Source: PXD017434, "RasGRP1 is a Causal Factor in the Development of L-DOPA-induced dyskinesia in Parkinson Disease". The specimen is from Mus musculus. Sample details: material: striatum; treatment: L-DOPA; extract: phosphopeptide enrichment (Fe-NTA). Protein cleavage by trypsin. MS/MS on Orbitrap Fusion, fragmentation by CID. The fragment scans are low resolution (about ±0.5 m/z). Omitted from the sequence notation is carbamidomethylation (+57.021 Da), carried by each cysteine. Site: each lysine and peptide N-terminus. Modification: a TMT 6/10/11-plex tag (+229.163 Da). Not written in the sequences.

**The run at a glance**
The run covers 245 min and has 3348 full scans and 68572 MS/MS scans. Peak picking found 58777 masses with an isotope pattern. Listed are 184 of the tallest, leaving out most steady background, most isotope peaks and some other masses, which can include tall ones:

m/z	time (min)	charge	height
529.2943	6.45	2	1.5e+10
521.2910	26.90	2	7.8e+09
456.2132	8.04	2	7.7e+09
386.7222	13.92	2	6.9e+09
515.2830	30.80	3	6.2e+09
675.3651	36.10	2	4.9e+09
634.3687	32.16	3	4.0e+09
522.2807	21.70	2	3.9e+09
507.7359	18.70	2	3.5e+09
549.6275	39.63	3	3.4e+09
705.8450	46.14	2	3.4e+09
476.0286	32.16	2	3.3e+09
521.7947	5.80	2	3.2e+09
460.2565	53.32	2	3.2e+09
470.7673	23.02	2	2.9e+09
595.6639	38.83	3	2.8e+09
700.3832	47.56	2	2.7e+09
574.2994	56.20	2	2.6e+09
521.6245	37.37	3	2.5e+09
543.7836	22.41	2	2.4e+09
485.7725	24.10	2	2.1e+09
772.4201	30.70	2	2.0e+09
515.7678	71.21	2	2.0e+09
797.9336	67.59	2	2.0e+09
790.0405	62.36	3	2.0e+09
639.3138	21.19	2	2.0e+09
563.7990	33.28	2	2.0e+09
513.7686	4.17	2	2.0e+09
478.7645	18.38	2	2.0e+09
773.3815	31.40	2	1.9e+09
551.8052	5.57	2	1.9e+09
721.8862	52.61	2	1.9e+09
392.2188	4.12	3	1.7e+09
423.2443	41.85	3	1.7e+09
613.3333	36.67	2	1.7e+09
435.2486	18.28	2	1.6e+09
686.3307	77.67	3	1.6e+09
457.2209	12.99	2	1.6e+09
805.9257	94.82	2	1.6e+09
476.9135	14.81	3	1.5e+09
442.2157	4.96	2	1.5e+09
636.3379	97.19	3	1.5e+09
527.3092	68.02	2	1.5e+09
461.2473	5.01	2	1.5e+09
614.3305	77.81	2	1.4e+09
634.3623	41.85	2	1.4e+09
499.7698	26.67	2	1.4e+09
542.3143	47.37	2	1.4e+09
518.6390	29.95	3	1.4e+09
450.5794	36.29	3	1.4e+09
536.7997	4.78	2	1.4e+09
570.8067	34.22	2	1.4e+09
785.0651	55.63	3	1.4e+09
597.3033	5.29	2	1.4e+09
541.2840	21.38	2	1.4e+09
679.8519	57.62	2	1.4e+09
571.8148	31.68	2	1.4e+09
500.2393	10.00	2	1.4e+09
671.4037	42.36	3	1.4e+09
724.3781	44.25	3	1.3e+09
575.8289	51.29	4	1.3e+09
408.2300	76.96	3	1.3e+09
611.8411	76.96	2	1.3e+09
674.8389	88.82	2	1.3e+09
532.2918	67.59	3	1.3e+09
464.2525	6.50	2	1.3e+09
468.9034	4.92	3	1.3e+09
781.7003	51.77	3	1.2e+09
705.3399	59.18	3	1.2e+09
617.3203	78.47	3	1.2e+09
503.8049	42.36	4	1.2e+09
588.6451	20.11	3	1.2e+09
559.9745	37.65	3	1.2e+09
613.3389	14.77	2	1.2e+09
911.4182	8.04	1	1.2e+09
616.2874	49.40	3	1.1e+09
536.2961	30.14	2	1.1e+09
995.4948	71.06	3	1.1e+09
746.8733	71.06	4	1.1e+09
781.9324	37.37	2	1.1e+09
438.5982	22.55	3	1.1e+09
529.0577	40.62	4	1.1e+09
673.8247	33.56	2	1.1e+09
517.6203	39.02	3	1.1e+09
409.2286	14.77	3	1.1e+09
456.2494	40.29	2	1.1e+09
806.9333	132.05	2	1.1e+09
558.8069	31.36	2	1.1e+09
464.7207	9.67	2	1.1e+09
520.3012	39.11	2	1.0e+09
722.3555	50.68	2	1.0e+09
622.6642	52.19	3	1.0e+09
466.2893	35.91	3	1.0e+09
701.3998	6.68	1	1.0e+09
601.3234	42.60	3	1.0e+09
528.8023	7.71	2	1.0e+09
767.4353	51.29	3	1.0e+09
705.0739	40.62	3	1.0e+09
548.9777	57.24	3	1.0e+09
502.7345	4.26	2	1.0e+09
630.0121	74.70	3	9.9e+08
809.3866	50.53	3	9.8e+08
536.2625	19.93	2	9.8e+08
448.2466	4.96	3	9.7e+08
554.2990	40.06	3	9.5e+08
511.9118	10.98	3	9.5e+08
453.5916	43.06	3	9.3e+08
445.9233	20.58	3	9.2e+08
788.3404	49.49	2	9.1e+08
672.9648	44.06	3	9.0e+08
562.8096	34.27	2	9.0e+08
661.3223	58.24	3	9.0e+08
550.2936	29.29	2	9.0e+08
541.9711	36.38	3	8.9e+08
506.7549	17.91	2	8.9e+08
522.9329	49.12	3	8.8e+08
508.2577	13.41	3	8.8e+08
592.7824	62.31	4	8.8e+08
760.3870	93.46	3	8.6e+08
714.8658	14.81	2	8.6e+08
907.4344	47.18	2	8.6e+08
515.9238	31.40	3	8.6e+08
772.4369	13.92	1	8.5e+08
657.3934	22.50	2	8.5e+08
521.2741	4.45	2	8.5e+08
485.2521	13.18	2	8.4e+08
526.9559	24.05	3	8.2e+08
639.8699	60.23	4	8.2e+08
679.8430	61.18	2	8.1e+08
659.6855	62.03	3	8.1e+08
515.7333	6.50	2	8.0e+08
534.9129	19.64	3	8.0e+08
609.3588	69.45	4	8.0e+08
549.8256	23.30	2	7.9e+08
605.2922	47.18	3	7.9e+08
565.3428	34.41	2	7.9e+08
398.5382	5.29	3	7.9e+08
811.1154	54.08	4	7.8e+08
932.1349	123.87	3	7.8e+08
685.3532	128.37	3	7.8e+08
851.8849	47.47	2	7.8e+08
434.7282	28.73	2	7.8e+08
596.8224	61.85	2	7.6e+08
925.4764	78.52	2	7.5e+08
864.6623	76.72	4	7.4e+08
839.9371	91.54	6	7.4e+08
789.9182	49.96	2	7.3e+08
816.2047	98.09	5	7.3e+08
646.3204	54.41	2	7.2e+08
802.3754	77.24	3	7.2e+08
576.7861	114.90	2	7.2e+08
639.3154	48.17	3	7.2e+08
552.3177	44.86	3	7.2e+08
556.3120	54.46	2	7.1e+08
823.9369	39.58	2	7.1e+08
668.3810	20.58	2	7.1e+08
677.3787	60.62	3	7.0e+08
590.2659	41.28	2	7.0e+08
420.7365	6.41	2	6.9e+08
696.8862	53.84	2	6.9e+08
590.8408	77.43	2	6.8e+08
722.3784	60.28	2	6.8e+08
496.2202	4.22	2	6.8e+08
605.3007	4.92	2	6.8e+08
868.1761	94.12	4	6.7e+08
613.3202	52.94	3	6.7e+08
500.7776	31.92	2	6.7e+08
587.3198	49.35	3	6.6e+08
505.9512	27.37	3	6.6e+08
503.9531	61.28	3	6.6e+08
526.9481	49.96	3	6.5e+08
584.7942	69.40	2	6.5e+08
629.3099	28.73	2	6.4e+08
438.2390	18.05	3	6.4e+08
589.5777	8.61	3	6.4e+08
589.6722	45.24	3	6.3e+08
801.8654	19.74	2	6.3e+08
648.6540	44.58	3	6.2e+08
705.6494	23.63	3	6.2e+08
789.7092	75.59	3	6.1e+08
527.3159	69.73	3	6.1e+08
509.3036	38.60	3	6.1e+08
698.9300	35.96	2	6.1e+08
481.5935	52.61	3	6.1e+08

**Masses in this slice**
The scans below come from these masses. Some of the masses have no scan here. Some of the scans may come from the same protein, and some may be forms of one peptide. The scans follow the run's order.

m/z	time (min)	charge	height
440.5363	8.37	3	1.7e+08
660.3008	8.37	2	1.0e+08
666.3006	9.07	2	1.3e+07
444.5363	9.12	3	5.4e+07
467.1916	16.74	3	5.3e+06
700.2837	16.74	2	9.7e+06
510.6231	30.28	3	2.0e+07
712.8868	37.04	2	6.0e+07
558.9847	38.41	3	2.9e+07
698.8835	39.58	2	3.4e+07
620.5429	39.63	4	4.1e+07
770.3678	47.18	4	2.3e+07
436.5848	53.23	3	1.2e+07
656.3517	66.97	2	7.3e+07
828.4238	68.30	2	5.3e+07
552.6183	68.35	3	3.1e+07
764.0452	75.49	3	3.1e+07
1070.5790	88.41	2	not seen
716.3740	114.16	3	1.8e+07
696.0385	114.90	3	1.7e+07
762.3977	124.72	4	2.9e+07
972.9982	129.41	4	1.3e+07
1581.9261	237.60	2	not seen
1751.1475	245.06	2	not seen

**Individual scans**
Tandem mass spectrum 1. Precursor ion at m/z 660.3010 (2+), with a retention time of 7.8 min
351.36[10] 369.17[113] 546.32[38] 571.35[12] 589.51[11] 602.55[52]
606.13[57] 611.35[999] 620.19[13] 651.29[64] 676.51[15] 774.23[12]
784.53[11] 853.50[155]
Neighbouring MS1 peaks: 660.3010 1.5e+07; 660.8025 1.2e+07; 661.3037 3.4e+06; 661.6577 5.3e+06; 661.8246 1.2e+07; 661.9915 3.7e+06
Fragment ions:
mz,ion
369.17,y3 +PPR
546.32,b4
853.50,b7-H3PO4
611.35,precursor-H3PO4++
651.29,precursor-H2O++
Interpretation: SGGDTHS[Phospho]PPR 90%

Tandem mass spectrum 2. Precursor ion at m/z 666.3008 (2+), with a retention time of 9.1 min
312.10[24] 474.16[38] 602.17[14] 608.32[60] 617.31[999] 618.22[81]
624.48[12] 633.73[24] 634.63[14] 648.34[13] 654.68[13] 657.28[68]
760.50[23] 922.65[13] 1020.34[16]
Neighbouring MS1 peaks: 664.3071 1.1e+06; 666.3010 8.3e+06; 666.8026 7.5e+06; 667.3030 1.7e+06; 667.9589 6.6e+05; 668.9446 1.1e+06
Fragment ions:
mz,ion
312.10,y2 +HR
474.16,b2 +ED
1020.34,b6
760.50,y6-H3PO4
617.31,precursor-H3PO4++
657.28,precursor-H2O++
Interpretation: EDHS[Phospho]LEHR 90%

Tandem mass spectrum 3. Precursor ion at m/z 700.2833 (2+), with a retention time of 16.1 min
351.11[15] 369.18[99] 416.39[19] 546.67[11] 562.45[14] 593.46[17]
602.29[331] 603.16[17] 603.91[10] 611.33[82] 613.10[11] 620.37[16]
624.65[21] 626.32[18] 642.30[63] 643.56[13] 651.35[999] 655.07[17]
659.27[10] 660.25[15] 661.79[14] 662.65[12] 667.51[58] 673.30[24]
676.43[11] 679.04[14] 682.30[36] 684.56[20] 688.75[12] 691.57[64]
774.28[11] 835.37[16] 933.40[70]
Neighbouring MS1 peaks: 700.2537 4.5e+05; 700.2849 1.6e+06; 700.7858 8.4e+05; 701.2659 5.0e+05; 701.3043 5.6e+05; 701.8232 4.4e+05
Fragment ions:
mz,ion
673.30,y5
676.43,y6-H3PO4
933.40,b7-H3PO4
369.18,y3 or a1
651.35,precursor-H3PO4++
691.57,precursor-H2O++
Interpretation: S[Phospho]GGDTHS[Phospho]PPR 85% / S[Phospho]GGDT[Phospho]HSPPR 5%
Too few site-determining ions to place the modification firmly.

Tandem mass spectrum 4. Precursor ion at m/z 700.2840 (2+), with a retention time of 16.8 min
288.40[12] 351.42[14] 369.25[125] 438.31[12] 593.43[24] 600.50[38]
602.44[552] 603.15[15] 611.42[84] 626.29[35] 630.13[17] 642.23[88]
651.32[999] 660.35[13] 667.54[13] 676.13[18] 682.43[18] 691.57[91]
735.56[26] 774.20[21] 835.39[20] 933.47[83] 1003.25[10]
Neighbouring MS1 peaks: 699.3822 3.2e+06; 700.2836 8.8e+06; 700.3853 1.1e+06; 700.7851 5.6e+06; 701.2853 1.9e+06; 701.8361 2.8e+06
Fragment ions:
mz,ion
369.25,y3 +PPR
774.20,y6 +THS[Phospho]
626.29,b4
438.31,y4-H3PO4
933.47,b7-H3PO4
651.32,precursor-H3PO4++
691.57,precursor-H2O++
Interpretation: S[Phospho]GGDTHS[Phospho]PPR 85% / S[Phospho]GGDT[Phospho]HSPPR 10%
Too few site-determining ions to place the modification firmly.

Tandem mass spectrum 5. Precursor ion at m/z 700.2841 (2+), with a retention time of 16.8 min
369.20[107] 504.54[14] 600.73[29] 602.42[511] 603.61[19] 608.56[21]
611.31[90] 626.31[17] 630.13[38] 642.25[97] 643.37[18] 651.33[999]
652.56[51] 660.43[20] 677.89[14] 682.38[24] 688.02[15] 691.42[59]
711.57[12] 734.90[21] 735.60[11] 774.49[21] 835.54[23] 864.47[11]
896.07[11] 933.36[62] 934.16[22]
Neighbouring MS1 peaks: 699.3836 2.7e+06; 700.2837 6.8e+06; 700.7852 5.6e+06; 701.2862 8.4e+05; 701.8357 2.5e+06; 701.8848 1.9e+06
Fragment ions:
mz,ion
774.49,y6
864.47,b6
933.36,b7-H3PO4
369.20,y3 or a1
651.33,precursor-H3PO4++
691.42,precursor-H2O++
Interpretation: S[Phospho]GGDTHS[Phospho]PPR 85% / anything else 15%

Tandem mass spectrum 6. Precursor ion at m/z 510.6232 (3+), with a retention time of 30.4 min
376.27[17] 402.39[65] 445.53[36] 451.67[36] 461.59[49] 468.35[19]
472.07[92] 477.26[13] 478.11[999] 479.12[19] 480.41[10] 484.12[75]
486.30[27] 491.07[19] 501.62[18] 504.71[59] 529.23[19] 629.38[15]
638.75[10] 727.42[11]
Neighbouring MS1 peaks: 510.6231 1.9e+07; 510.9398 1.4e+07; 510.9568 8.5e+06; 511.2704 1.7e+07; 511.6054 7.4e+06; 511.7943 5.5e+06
Fragment ions: no ion series assigned
Interpretation: no peptide assigned

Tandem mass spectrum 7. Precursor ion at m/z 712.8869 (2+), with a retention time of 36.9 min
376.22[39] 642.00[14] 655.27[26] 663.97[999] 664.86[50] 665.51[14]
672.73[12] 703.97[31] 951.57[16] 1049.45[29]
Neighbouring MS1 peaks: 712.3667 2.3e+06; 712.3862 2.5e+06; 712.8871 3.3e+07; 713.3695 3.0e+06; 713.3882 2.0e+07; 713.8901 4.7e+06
Fragment ions:
mz,ion
376.22,y1 +K
1049.45,b7
951.57,b7-H3PO4
663.97,precursor-H3PO4++
703.97,precursor-H2O++
Interpretation: NRPGS[Phospho]LDK 60% / anything else 40%

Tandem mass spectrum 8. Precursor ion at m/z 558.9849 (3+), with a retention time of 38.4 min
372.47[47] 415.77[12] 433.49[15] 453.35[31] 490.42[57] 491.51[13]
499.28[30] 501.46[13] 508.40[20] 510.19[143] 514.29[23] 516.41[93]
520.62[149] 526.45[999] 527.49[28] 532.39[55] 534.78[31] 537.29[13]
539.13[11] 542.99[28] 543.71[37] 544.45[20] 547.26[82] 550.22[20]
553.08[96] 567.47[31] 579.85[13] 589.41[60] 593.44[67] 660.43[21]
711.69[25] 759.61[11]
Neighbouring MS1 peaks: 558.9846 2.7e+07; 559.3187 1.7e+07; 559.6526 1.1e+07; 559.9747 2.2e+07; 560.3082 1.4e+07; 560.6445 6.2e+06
Fragment ions:
mz,ion
490.42,y3 +GGK
589.41,y4 +V
660.43,y5 +A
508.40,b5++
593.44,b7++ +AV
372.47,b3-H3PO4++
526.45,precursor-H3PO4+++
553.08,precursor-H2O+++
491.51,y3 isotope
Interpretation: KSS[Phospho]SSAVGGK 50% / KS[Phospho]SSSAVGGK 25% / KSSS[Phospho]SAVGGK 15%
Too few site-determining ions to place the modification firmly.

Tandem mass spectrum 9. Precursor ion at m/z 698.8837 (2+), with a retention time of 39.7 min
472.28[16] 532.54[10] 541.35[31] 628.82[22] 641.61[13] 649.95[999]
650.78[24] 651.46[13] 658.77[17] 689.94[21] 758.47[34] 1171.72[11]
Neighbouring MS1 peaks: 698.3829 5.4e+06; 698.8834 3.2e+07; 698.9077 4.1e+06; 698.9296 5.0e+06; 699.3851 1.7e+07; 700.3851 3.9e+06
Fragment ions:
mz,ion
758.47,y4
472.28,b2 +IE
541.35,b3-H3PO4
649.95,precursor-H3PO4++
689.94,precursor-H2O++
Interpretation: IES[Phospho]PEKR 65% / anything else 35%

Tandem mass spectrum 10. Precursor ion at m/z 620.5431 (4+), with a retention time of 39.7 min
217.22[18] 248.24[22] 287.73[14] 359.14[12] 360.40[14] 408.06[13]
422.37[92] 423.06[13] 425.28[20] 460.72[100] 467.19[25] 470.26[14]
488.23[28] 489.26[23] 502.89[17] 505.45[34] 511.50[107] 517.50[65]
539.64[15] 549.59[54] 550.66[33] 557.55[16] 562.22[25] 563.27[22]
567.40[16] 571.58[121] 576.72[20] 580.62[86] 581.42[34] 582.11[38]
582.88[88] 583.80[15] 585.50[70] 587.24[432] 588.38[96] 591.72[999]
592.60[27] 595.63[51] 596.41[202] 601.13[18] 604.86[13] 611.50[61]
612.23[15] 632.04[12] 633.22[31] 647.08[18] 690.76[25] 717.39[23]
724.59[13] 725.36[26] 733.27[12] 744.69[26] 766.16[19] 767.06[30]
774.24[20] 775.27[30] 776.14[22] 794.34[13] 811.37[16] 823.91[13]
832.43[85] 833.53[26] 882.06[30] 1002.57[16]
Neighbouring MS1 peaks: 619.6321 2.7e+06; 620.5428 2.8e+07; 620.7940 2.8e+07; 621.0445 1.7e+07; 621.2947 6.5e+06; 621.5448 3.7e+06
Fragment ions: no ion series assigned
Interpretation: no reliable match

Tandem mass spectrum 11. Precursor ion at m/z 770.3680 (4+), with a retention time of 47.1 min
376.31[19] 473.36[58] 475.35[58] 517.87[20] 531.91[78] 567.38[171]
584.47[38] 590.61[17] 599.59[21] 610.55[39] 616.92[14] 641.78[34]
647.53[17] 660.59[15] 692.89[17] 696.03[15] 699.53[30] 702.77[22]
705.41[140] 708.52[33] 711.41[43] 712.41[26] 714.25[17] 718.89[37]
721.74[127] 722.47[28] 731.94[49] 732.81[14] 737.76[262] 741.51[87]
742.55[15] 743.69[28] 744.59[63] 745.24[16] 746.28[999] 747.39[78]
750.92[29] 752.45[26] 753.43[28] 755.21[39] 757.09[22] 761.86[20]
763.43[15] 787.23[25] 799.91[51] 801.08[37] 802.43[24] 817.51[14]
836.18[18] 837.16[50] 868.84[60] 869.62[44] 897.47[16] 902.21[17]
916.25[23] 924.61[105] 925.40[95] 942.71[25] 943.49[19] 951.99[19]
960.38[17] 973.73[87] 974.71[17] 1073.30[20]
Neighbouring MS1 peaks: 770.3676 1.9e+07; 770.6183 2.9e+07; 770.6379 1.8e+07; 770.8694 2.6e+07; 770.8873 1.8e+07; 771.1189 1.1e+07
Fragment ions:
mz,ion
475.35,y2 +VK
744.59,y5 +PGD
973.73,y16++
753.43,b4
567.38,b8++
757.09,b12++
924.61,y16-H3PO4++
746.28,precursor-H3PO4++++
Interpretation: HQEETAHAPGQPLHCSTGS[Phospho]PGDVK 75% / HQEETAHAPGQPLHCS[Phospho]TGSPGDVK 15% / HQEETAHAPGQPLHCST[Phospho]GSPGDVK 10%
Too few site-determining ions to place the modification firmly.

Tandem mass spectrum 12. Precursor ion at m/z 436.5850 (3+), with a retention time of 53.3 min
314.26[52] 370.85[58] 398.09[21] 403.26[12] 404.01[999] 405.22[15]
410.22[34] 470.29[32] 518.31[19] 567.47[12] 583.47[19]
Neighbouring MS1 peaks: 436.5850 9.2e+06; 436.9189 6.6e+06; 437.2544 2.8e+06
Fragment ions:
mz,ion
583.47,y5
314.26,b4-H3PO4++
370.85,b5-H3PO4++
404.01,precursor-H3PO4+++
Interpretation: TRAS[Phospho]LPVVR 85% / anything else 15%

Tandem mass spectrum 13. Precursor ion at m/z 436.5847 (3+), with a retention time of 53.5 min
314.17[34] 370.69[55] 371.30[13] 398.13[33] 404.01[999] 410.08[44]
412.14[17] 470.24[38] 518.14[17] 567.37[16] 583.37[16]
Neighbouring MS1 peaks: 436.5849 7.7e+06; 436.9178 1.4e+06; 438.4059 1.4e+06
Fragment ions:
mz,ion
583.37,y5
314.17,b4-H3PO4++
370.69,b5-H3PO4++
404.01,precursor-H3PO4+++
Interpretation: TRAS[Phospho]LPVVR 85% / T[Phospho]RASLPVVR 10%
Too few site-determining ions to place the modification firmly.

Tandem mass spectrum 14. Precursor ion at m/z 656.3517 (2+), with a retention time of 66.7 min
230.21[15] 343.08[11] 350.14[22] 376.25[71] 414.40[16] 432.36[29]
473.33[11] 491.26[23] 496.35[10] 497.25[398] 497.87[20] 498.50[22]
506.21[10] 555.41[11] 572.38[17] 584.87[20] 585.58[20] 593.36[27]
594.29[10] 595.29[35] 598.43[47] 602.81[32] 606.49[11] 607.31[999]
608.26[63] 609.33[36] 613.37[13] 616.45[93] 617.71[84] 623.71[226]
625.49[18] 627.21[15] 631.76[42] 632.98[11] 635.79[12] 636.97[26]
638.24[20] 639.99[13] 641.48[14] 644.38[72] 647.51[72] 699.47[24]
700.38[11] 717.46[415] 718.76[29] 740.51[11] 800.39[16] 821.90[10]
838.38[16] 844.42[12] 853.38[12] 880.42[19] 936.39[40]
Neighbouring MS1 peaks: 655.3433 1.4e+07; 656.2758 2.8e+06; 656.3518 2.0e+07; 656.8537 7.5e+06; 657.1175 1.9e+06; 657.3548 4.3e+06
Fragment ions:
mz,ion
376.25,y1 +K
491.26,y2 +D
717.46,y4 +PE
595.29,b3 +LAT[Phospho]
936.39,b6 +PED
699.47,y4-H2O
350.14,y4-H2O++
800.39,y5-H3PO4
497.25,b3-H3PO4
838.38,b6-H3PO4
607.31,precursor-H3PO4++
647.51,precursor-H2O++
Interpretation: LAT[Phospho]PEDK 99%

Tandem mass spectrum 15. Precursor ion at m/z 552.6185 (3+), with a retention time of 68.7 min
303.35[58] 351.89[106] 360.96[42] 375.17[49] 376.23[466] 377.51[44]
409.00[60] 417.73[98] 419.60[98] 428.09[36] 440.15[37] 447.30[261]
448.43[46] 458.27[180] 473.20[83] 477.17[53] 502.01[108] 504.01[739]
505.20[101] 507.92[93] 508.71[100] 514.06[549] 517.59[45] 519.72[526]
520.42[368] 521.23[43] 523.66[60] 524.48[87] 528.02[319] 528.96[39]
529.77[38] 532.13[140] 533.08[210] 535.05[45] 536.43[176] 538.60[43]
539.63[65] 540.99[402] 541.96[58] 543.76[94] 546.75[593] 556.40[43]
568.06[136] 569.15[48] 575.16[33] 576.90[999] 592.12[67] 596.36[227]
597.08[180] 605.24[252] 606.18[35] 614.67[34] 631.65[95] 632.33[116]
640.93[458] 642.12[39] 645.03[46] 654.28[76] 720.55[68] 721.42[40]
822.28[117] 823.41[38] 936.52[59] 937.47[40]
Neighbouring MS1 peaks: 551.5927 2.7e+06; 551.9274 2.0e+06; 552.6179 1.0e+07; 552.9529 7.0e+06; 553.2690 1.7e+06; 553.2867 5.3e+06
Fragment ions:
mz,ion
376.23,y1 +K
447.30,y2 +A
504.01,y3 +G
605.24,y4 +T
417.73,y6++ +ND
502.01,y8++ +PA
654.28,b4
822.28,b6 +PA
936.52,b7 +N
576.90,b9++ +DT
640.93,b11++ +GA
536.43,y9-H3PO4++
419.60,b7-H3PO4++
477.17,b8-H3PO4++
528.02,b9-H3PO4++
596.36,b10-H2O++
631.65,b11-H2O++
519.72,precursor-H3PO4+++
546.75,precursor-H2O+++
448.43,y2 isotope
505.20,y3 isotope
606.18,y4 isotope
823.41,b6 isotope
937.47,b7 isotope
Interpretation: SGLS[Phospho]PANDTGAK 95%

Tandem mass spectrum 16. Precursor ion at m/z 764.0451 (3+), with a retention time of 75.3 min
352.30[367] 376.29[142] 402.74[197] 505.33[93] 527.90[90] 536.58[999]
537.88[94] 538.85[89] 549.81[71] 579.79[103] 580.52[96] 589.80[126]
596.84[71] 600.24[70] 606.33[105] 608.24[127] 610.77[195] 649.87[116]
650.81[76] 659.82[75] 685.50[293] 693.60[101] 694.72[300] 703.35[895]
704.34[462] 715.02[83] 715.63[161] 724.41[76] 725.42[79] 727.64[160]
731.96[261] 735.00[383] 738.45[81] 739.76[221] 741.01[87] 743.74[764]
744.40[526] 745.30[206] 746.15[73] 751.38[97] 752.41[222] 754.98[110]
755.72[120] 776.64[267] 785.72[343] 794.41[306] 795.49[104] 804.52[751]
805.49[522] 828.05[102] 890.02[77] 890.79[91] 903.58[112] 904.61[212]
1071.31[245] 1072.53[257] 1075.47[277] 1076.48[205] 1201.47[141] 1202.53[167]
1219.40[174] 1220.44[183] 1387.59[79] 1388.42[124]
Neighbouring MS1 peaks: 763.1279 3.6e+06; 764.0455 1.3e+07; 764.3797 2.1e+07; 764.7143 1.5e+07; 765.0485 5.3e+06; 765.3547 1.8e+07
Fragment ions:
mz,ion
376.29,y1 +K
505.33,y2 +E
606.33,y3 +T
703.35,y4 +P
352.30,y4++
804.52,y5 +T
402.74,y5++
903.58,y6 +V
536.58,y8++ +PA
579.79,y9++ +S
608.24,y10++ +G
752.41,b6
1075.47,b9 +S[Phospho]GV
1219.40,b11 +GS
1387.59,b13 +PA
743.74,b14++ +V
794.41,b15++ +T
1201.47,b11-H2O
735.00,b14-H2O++
724.41,a6
685.50,b13-H2O++ or y4-H2O
694.72,b13++ or b14-H3PO4++
704.34,y4 isotope
1076.48,b9 isotope
Interpretation: SSSSSSS[Phospho]GVGSPAVTPTEK 50% / SSS[Phospho]SSSSGVGSPAVTPTEK 15% / SS[Phospho]SSSSSGVGSPAVTPTEK 10% / SSSSSS[Phospho]SGVGSPAVTPTEK 10% / anything else 15%
Too few site-determining ions to place the modification firmly.

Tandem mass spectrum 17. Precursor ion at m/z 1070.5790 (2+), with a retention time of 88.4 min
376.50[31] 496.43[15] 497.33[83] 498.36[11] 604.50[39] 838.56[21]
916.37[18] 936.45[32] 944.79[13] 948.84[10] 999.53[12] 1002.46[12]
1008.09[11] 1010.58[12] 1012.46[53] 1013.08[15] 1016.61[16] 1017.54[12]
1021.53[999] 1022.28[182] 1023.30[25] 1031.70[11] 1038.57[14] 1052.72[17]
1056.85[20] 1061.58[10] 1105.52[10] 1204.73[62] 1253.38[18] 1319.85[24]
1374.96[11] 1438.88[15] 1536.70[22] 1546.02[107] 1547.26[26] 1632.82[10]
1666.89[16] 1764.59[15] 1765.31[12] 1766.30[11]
Relative to scan 14, this peptide measures about 828.45 Da heavier. Shared peaks include scan 14's b6 and y1. Moved by the same mass: that scan's y2 to 1319.85 (y7 here), y4 to 1546.02 (y9 here).
Fragment ions:
mz,ion
376.50,y1 +K
604.50,y3 +ID
1204.73,y6 +KQD
1319.85,y7 +D
1546.02,y9 +PE
936.45,b6
1536.70,b9 +KQD
497.33,b3-H3PO4
838.56,b6-H3PO4
1438.88,b9-H3PO4
1666.89,b11-H3PO4
1021.53,precursor-H3PO4++
498.36,b3-H3PO4 isotope
Interpretation: LAT[Phospho]PEDKQDIDK 90%

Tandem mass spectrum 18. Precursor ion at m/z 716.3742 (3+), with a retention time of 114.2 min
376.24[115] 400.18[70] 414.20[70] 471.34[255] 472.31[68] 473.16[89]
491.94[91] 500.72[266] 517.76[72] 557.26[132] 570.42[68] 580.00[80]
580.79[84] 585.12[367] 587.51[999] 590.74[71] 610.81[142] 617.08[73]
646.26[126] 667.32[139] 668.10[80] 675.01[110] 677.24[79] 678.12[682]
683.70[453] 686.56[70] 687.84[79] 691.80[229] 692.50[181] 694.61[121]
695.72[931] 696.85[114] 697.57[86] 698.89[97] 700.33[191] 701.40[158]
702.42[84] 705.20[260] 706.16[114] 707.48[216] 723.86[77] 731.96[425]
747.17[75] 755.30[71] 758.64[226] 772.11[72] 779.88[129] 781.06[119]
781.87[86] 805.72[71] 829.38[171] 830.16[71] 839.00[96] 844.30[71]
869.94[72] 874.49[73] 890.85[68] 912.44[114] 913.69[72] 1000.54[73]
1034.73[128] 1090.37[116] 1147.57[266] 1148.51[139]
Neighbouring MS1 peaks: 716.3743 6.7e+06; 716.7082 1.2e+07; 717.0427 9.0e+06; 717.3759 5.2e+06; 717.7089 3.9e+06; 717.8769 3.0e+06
Fragment ions:
mz,ion
376.24,y1 +K
587.51,y3 +PN
758.64,y5 +GN
1000.54,y8 +GNA
500.72,y8++
557.26,y9++ +L
839.00,y14++
874.49,y15++ +A
400.18,b2 +GI
471.34,b3 +A
517.76,b8++
1147.57,b9 +L
695.72,b12++ +GNA
723.86,b13++ +G
570.42,y3-NH3
610.81,b11-H3PO4++
686.56,b12-H2O++
675.01,b13-H3PO4++
731.96,b14-H3PO4++
772.11,b14-H2O++
829.38,y6 or b15++
683.70,precursor-H3PO4+++
1148.51,b9 isotope
Interpretation: GIAPAS[Phospho]PMLGNAGNPNK 99%

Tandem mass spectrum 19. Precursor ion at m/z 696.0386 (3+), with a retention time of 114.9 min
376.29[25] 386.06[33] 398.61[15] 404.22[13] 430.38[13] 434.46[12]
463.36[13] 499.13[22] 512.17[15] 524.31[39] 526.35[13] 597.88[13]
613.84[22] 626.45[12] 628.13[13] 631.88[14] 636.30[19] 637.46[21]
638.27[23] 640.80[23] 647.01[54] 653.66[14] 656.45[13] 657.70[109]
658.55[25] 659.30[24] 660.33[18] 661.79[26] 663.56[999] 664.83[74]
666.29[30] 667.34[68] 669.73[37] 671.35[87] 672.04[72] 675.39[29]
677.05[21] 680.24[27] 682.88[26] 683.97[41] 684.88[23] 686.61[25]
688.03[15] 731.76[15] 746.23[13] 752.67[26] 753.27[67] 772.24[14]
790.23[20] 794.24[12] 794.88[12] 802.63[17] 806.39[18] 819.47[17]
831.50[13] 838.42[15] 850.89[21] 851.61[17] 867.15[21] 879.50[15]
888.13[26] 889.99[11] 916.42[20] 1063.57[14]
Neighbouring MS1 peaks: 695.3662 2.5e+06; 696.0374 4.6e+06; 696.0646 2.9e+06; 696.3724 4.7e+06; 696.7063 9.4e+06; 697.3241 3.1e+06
Fragment ions:
mz,ion
666.29,b3 +RLS[Phospho]
640.80,b9++
667.34,b4-H3PO4
677.05,b11-H3PO4++
638.27,a3
663.56,precursor-H3PO4+++
Interpretation: RLS[Phospho]VEESGLGLHLGPGR 98%

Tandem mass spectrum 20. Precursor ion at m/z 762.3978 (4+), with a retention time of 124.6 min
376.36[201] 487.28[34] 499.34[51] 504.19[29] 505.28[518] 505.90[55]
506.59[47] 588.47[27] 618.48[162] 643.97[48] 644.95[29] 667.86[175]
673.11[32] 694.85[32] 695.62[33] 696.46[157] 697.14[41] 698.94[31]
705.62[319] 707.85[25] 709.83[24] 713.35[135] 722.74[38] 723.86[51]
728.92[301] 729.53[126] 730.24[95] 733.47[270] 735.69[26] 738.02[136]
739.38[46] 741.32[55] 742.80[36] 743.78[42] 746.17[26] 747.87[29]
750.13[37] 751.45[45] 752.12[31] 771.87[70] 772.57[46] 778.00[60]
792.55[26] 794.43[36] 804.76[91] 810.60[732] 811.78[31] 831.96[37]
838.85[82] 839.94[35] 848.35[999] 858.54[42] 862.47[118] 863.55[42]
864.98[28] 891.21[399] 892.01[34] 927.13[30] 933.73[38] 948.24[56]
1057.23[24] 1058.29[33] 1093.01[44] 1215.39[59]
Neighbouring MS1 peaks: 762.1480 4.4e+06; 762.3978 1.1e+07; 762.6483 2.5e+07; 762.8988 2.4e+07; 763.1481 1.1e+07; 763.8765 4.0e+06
Fragment ions:
mz,ion
376.36,y1 +K
505.28,y2 +E
618.48,y3 +I
733.47,y4 +D
862.47,y5 +E
667.86,b14+++
705.62,b15+++ +L
810.60,b18+++ +AED
848.35,b19+++ +I
891.21,b20+++ +E
752.12,b10-H3PO4++
696.46,b16-H3PO4+++
804.76,b18-H2O+++ or b18-NH3+++
738.02,precursor-H3PO4++++
863.55,y5 isotope
Interpretation: HSSLGDHKS[Phospho]LEAEALAEDIEK 45% / HSS[Phospho]LGDHKSLEAEALAEDIEK 25% / HS[Phospho]SLGDHKSLEAEALAEDIEK 25%
Too few site-determining ions to place the modification firmly.

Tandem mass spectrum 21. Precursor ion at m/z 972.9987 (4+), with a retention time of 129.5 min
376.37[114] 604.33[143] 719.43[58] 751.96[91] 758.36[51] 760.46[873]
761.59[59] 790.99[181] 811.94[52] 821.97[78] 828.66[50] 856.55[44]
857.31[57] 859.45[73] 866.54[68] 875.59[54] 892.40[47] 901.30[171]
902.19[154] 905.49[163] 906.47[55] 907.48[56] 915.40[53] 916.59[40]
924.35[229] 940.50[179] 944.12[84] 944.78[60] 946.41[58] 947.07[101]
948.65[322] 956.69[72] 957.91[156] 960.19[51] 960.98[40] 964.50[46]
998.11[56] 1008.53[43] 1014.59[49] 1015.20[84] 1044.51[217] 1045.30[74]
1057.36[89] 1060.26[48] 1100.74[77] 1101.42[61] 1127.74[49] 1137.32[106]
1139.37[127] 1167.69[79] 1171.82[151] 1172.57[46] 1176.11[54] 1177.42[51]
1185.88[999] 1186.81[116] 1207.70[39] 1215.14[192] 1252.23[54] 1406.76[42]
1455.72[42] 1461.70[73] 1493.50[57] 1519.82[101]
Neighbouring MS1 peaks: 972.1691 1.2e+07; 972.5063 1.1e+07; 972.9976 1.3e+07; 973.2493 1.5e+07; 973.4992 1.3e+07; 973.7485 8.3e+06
Fragment ions:
mz,ion
905.49,y8
1461.70,y14
1044.51,y18++
1137.32,y20++ +NA
1185.88,y21++ +P
790.99,y21+++
604.33,b4
859.45,b7 +PSA
946.41,b8 +S
1406.76,b13
1519.82,b14 +L
1215.14,b21++
947.07,y17-H3PO4++
376.37,a2
760.46,b14++ or a6
901.30,b17++ or y15-H2O++
948.65,precursor-H3PO4++++
906.47,y8 isotope
Interpretation: SSSLPSASGDSSNLPNAPATKPSIASTPLS[Phospho]PQAGR 85% / anything else 15%

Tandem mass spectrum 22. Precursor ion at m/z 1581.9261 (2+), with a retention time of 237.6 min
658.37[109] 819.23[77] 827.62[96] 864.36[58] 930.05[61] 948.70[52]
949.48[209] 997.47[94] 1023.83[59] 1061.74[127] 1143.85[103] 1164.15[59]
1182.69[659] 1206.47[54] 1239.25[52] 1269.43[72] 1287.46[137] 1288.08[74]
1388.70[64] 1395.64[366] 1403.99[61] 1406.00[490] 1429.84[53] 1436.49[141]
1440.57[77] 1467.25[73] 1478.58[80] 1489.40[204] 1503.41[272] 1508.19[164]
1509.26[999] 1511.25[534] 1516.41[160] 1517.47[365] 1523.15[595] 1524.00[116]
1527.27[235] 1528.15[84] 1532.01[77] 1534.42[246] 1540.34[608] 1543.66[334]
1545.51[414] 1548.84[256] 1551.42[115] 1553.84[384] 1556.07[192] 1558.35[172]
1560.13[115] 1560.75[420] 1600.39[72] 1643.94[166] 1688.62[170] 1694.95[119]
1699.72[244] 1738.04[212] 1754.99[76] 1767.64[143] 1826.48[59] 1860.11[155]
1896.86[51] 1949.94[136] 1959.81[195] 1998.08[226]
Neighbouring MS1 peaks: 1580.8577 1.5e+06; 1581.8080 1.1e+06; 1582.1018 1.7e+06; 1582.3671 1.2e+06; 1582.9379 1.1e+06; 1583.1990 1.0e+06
Fragment ions: no ion series assigned
Interpretation: no confident match

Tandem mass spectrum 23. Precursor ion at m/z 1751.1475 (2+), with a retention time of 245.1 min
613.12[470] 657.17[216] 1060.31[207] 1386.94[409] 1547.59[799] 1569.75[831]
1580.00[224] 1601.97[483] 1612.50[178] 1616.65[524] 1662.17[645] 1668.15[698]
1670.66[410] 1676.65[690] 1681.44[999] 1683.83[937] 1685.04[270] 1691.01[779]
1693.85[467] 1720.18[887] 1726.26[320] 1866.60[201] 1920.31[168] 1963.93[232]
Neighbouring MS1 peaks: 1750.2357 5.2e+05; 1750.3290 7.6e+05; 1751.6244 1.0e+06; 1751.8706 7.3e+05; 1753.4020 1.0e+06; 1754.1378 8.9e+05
Fragment ions: no ion series assigned
Interpretation: unknown

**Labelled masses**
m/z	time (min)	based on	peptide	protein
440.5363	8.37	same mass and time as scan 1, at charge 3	SGGDTHS[Phospho]PPR	Srgap3
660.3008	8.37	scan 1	SGGDTHS[Phospho]PPR	Srgap3
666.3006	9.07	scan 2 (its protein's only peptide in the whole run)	EDHS[Phospho]LEHR	Gabarapl2 (rests on one peptide)
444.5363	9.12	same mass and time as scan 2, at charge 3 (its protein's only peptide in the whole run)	EDHS[Phospho]LEHR	Gabarapl2 (rests on one peptide)
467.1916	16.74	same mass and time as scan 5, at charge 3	S[Phospho]GGDTHS[Phospho]PPR	Srgap3
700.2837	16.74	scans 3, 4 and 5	S[Phospho]GGDTHS[Phospho]PPR	Srgap3
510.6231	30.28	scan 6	unlabelled	-
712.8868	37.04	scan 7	NRPGS[Phospho]LDK (uncertain)	Skt, if the peptide is right
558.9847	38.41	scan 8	KSS[Phospho]SSAVGGK (site uncertain)	Mark3
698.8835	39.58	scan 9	IES[Phospho]PEKR (uncertain)	Srgap3, if the peptide is right
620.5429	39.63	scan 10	unlabelled	-
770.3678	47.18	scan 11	HQEETAHAPGQPLHCSTGS[Phospho]PGDVK (site uncertain)	Skt
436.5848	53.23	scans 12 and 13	TRAS[Phospho]LPVVR	Skt
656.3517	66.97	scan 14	LAT[Phospho]PEDK	Septin5 (or a close relative)
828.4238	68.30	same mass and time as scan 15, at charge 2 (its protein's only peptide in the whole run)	SGLS[Phospho]PANDTGAK	Nmt1 (rests on one peptide)
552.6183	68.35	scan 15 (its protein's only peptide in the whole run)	SGLS[Phospho]PANDTGAK	Nmt1 (rests on one peptide)
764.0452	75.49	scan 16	SSSSSSS[Phospho]GVGSPAVTPTEK (site uncertain)	Srgap3
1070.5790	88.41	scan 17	LAT[Phospho]PEDKQDIDK	Septin5
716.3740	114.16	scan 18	GIAPAS[Phospho]PMLGNAGNPNK	Mark3
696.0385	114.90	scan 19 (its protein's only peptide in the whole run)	RLS[Phospho]VEESGLGLHLGPGR	Sowaha (rests on one peptide)
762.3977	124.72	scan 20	HSSLGDHKS[Phospho]LEAEALAEDIEK (site uncertain)	Srgap3
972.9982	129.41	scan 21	SSSLPSASGDSSNLPNAPATKPSIASTPLS[Phospho]PQAGR	Skt
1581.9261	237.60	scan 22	unlabelled	-
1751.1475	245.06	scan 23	unlabelled	-

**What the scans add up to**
- Scans 1, 3, 4, 5, 16 and 20: 3 peptides of SLIT-ROBO Rho GTPase-activating protein 3 (Srgap3, Q812A2). These scans cover residues 868-877, 946-966 and 1068-1086 of its 1099 residues. Scan 9 may belong here too.
- Scans 8 and 18: 2 peptides of MAP/microtubule affinity-regulating kinase 3 (Mark3, Q03141). These scans cover residues 454-480 of its 753 residues.
- Scans 11, 12, 13 and 21: 3 peptides of Sickle tail protein (Skt, A2AQ25). These scans cover residues 166-174, 851-874 and 1814-1848 of its 1946 residues. Scan 7 may belong here too.
- Scans 14 and 17: 2 peptides of Septin-5 (Septin5, Q9Z2Q6). These scans cover residues 11-22 of its 369 residues. 1 of the peptides could also come from a close relative.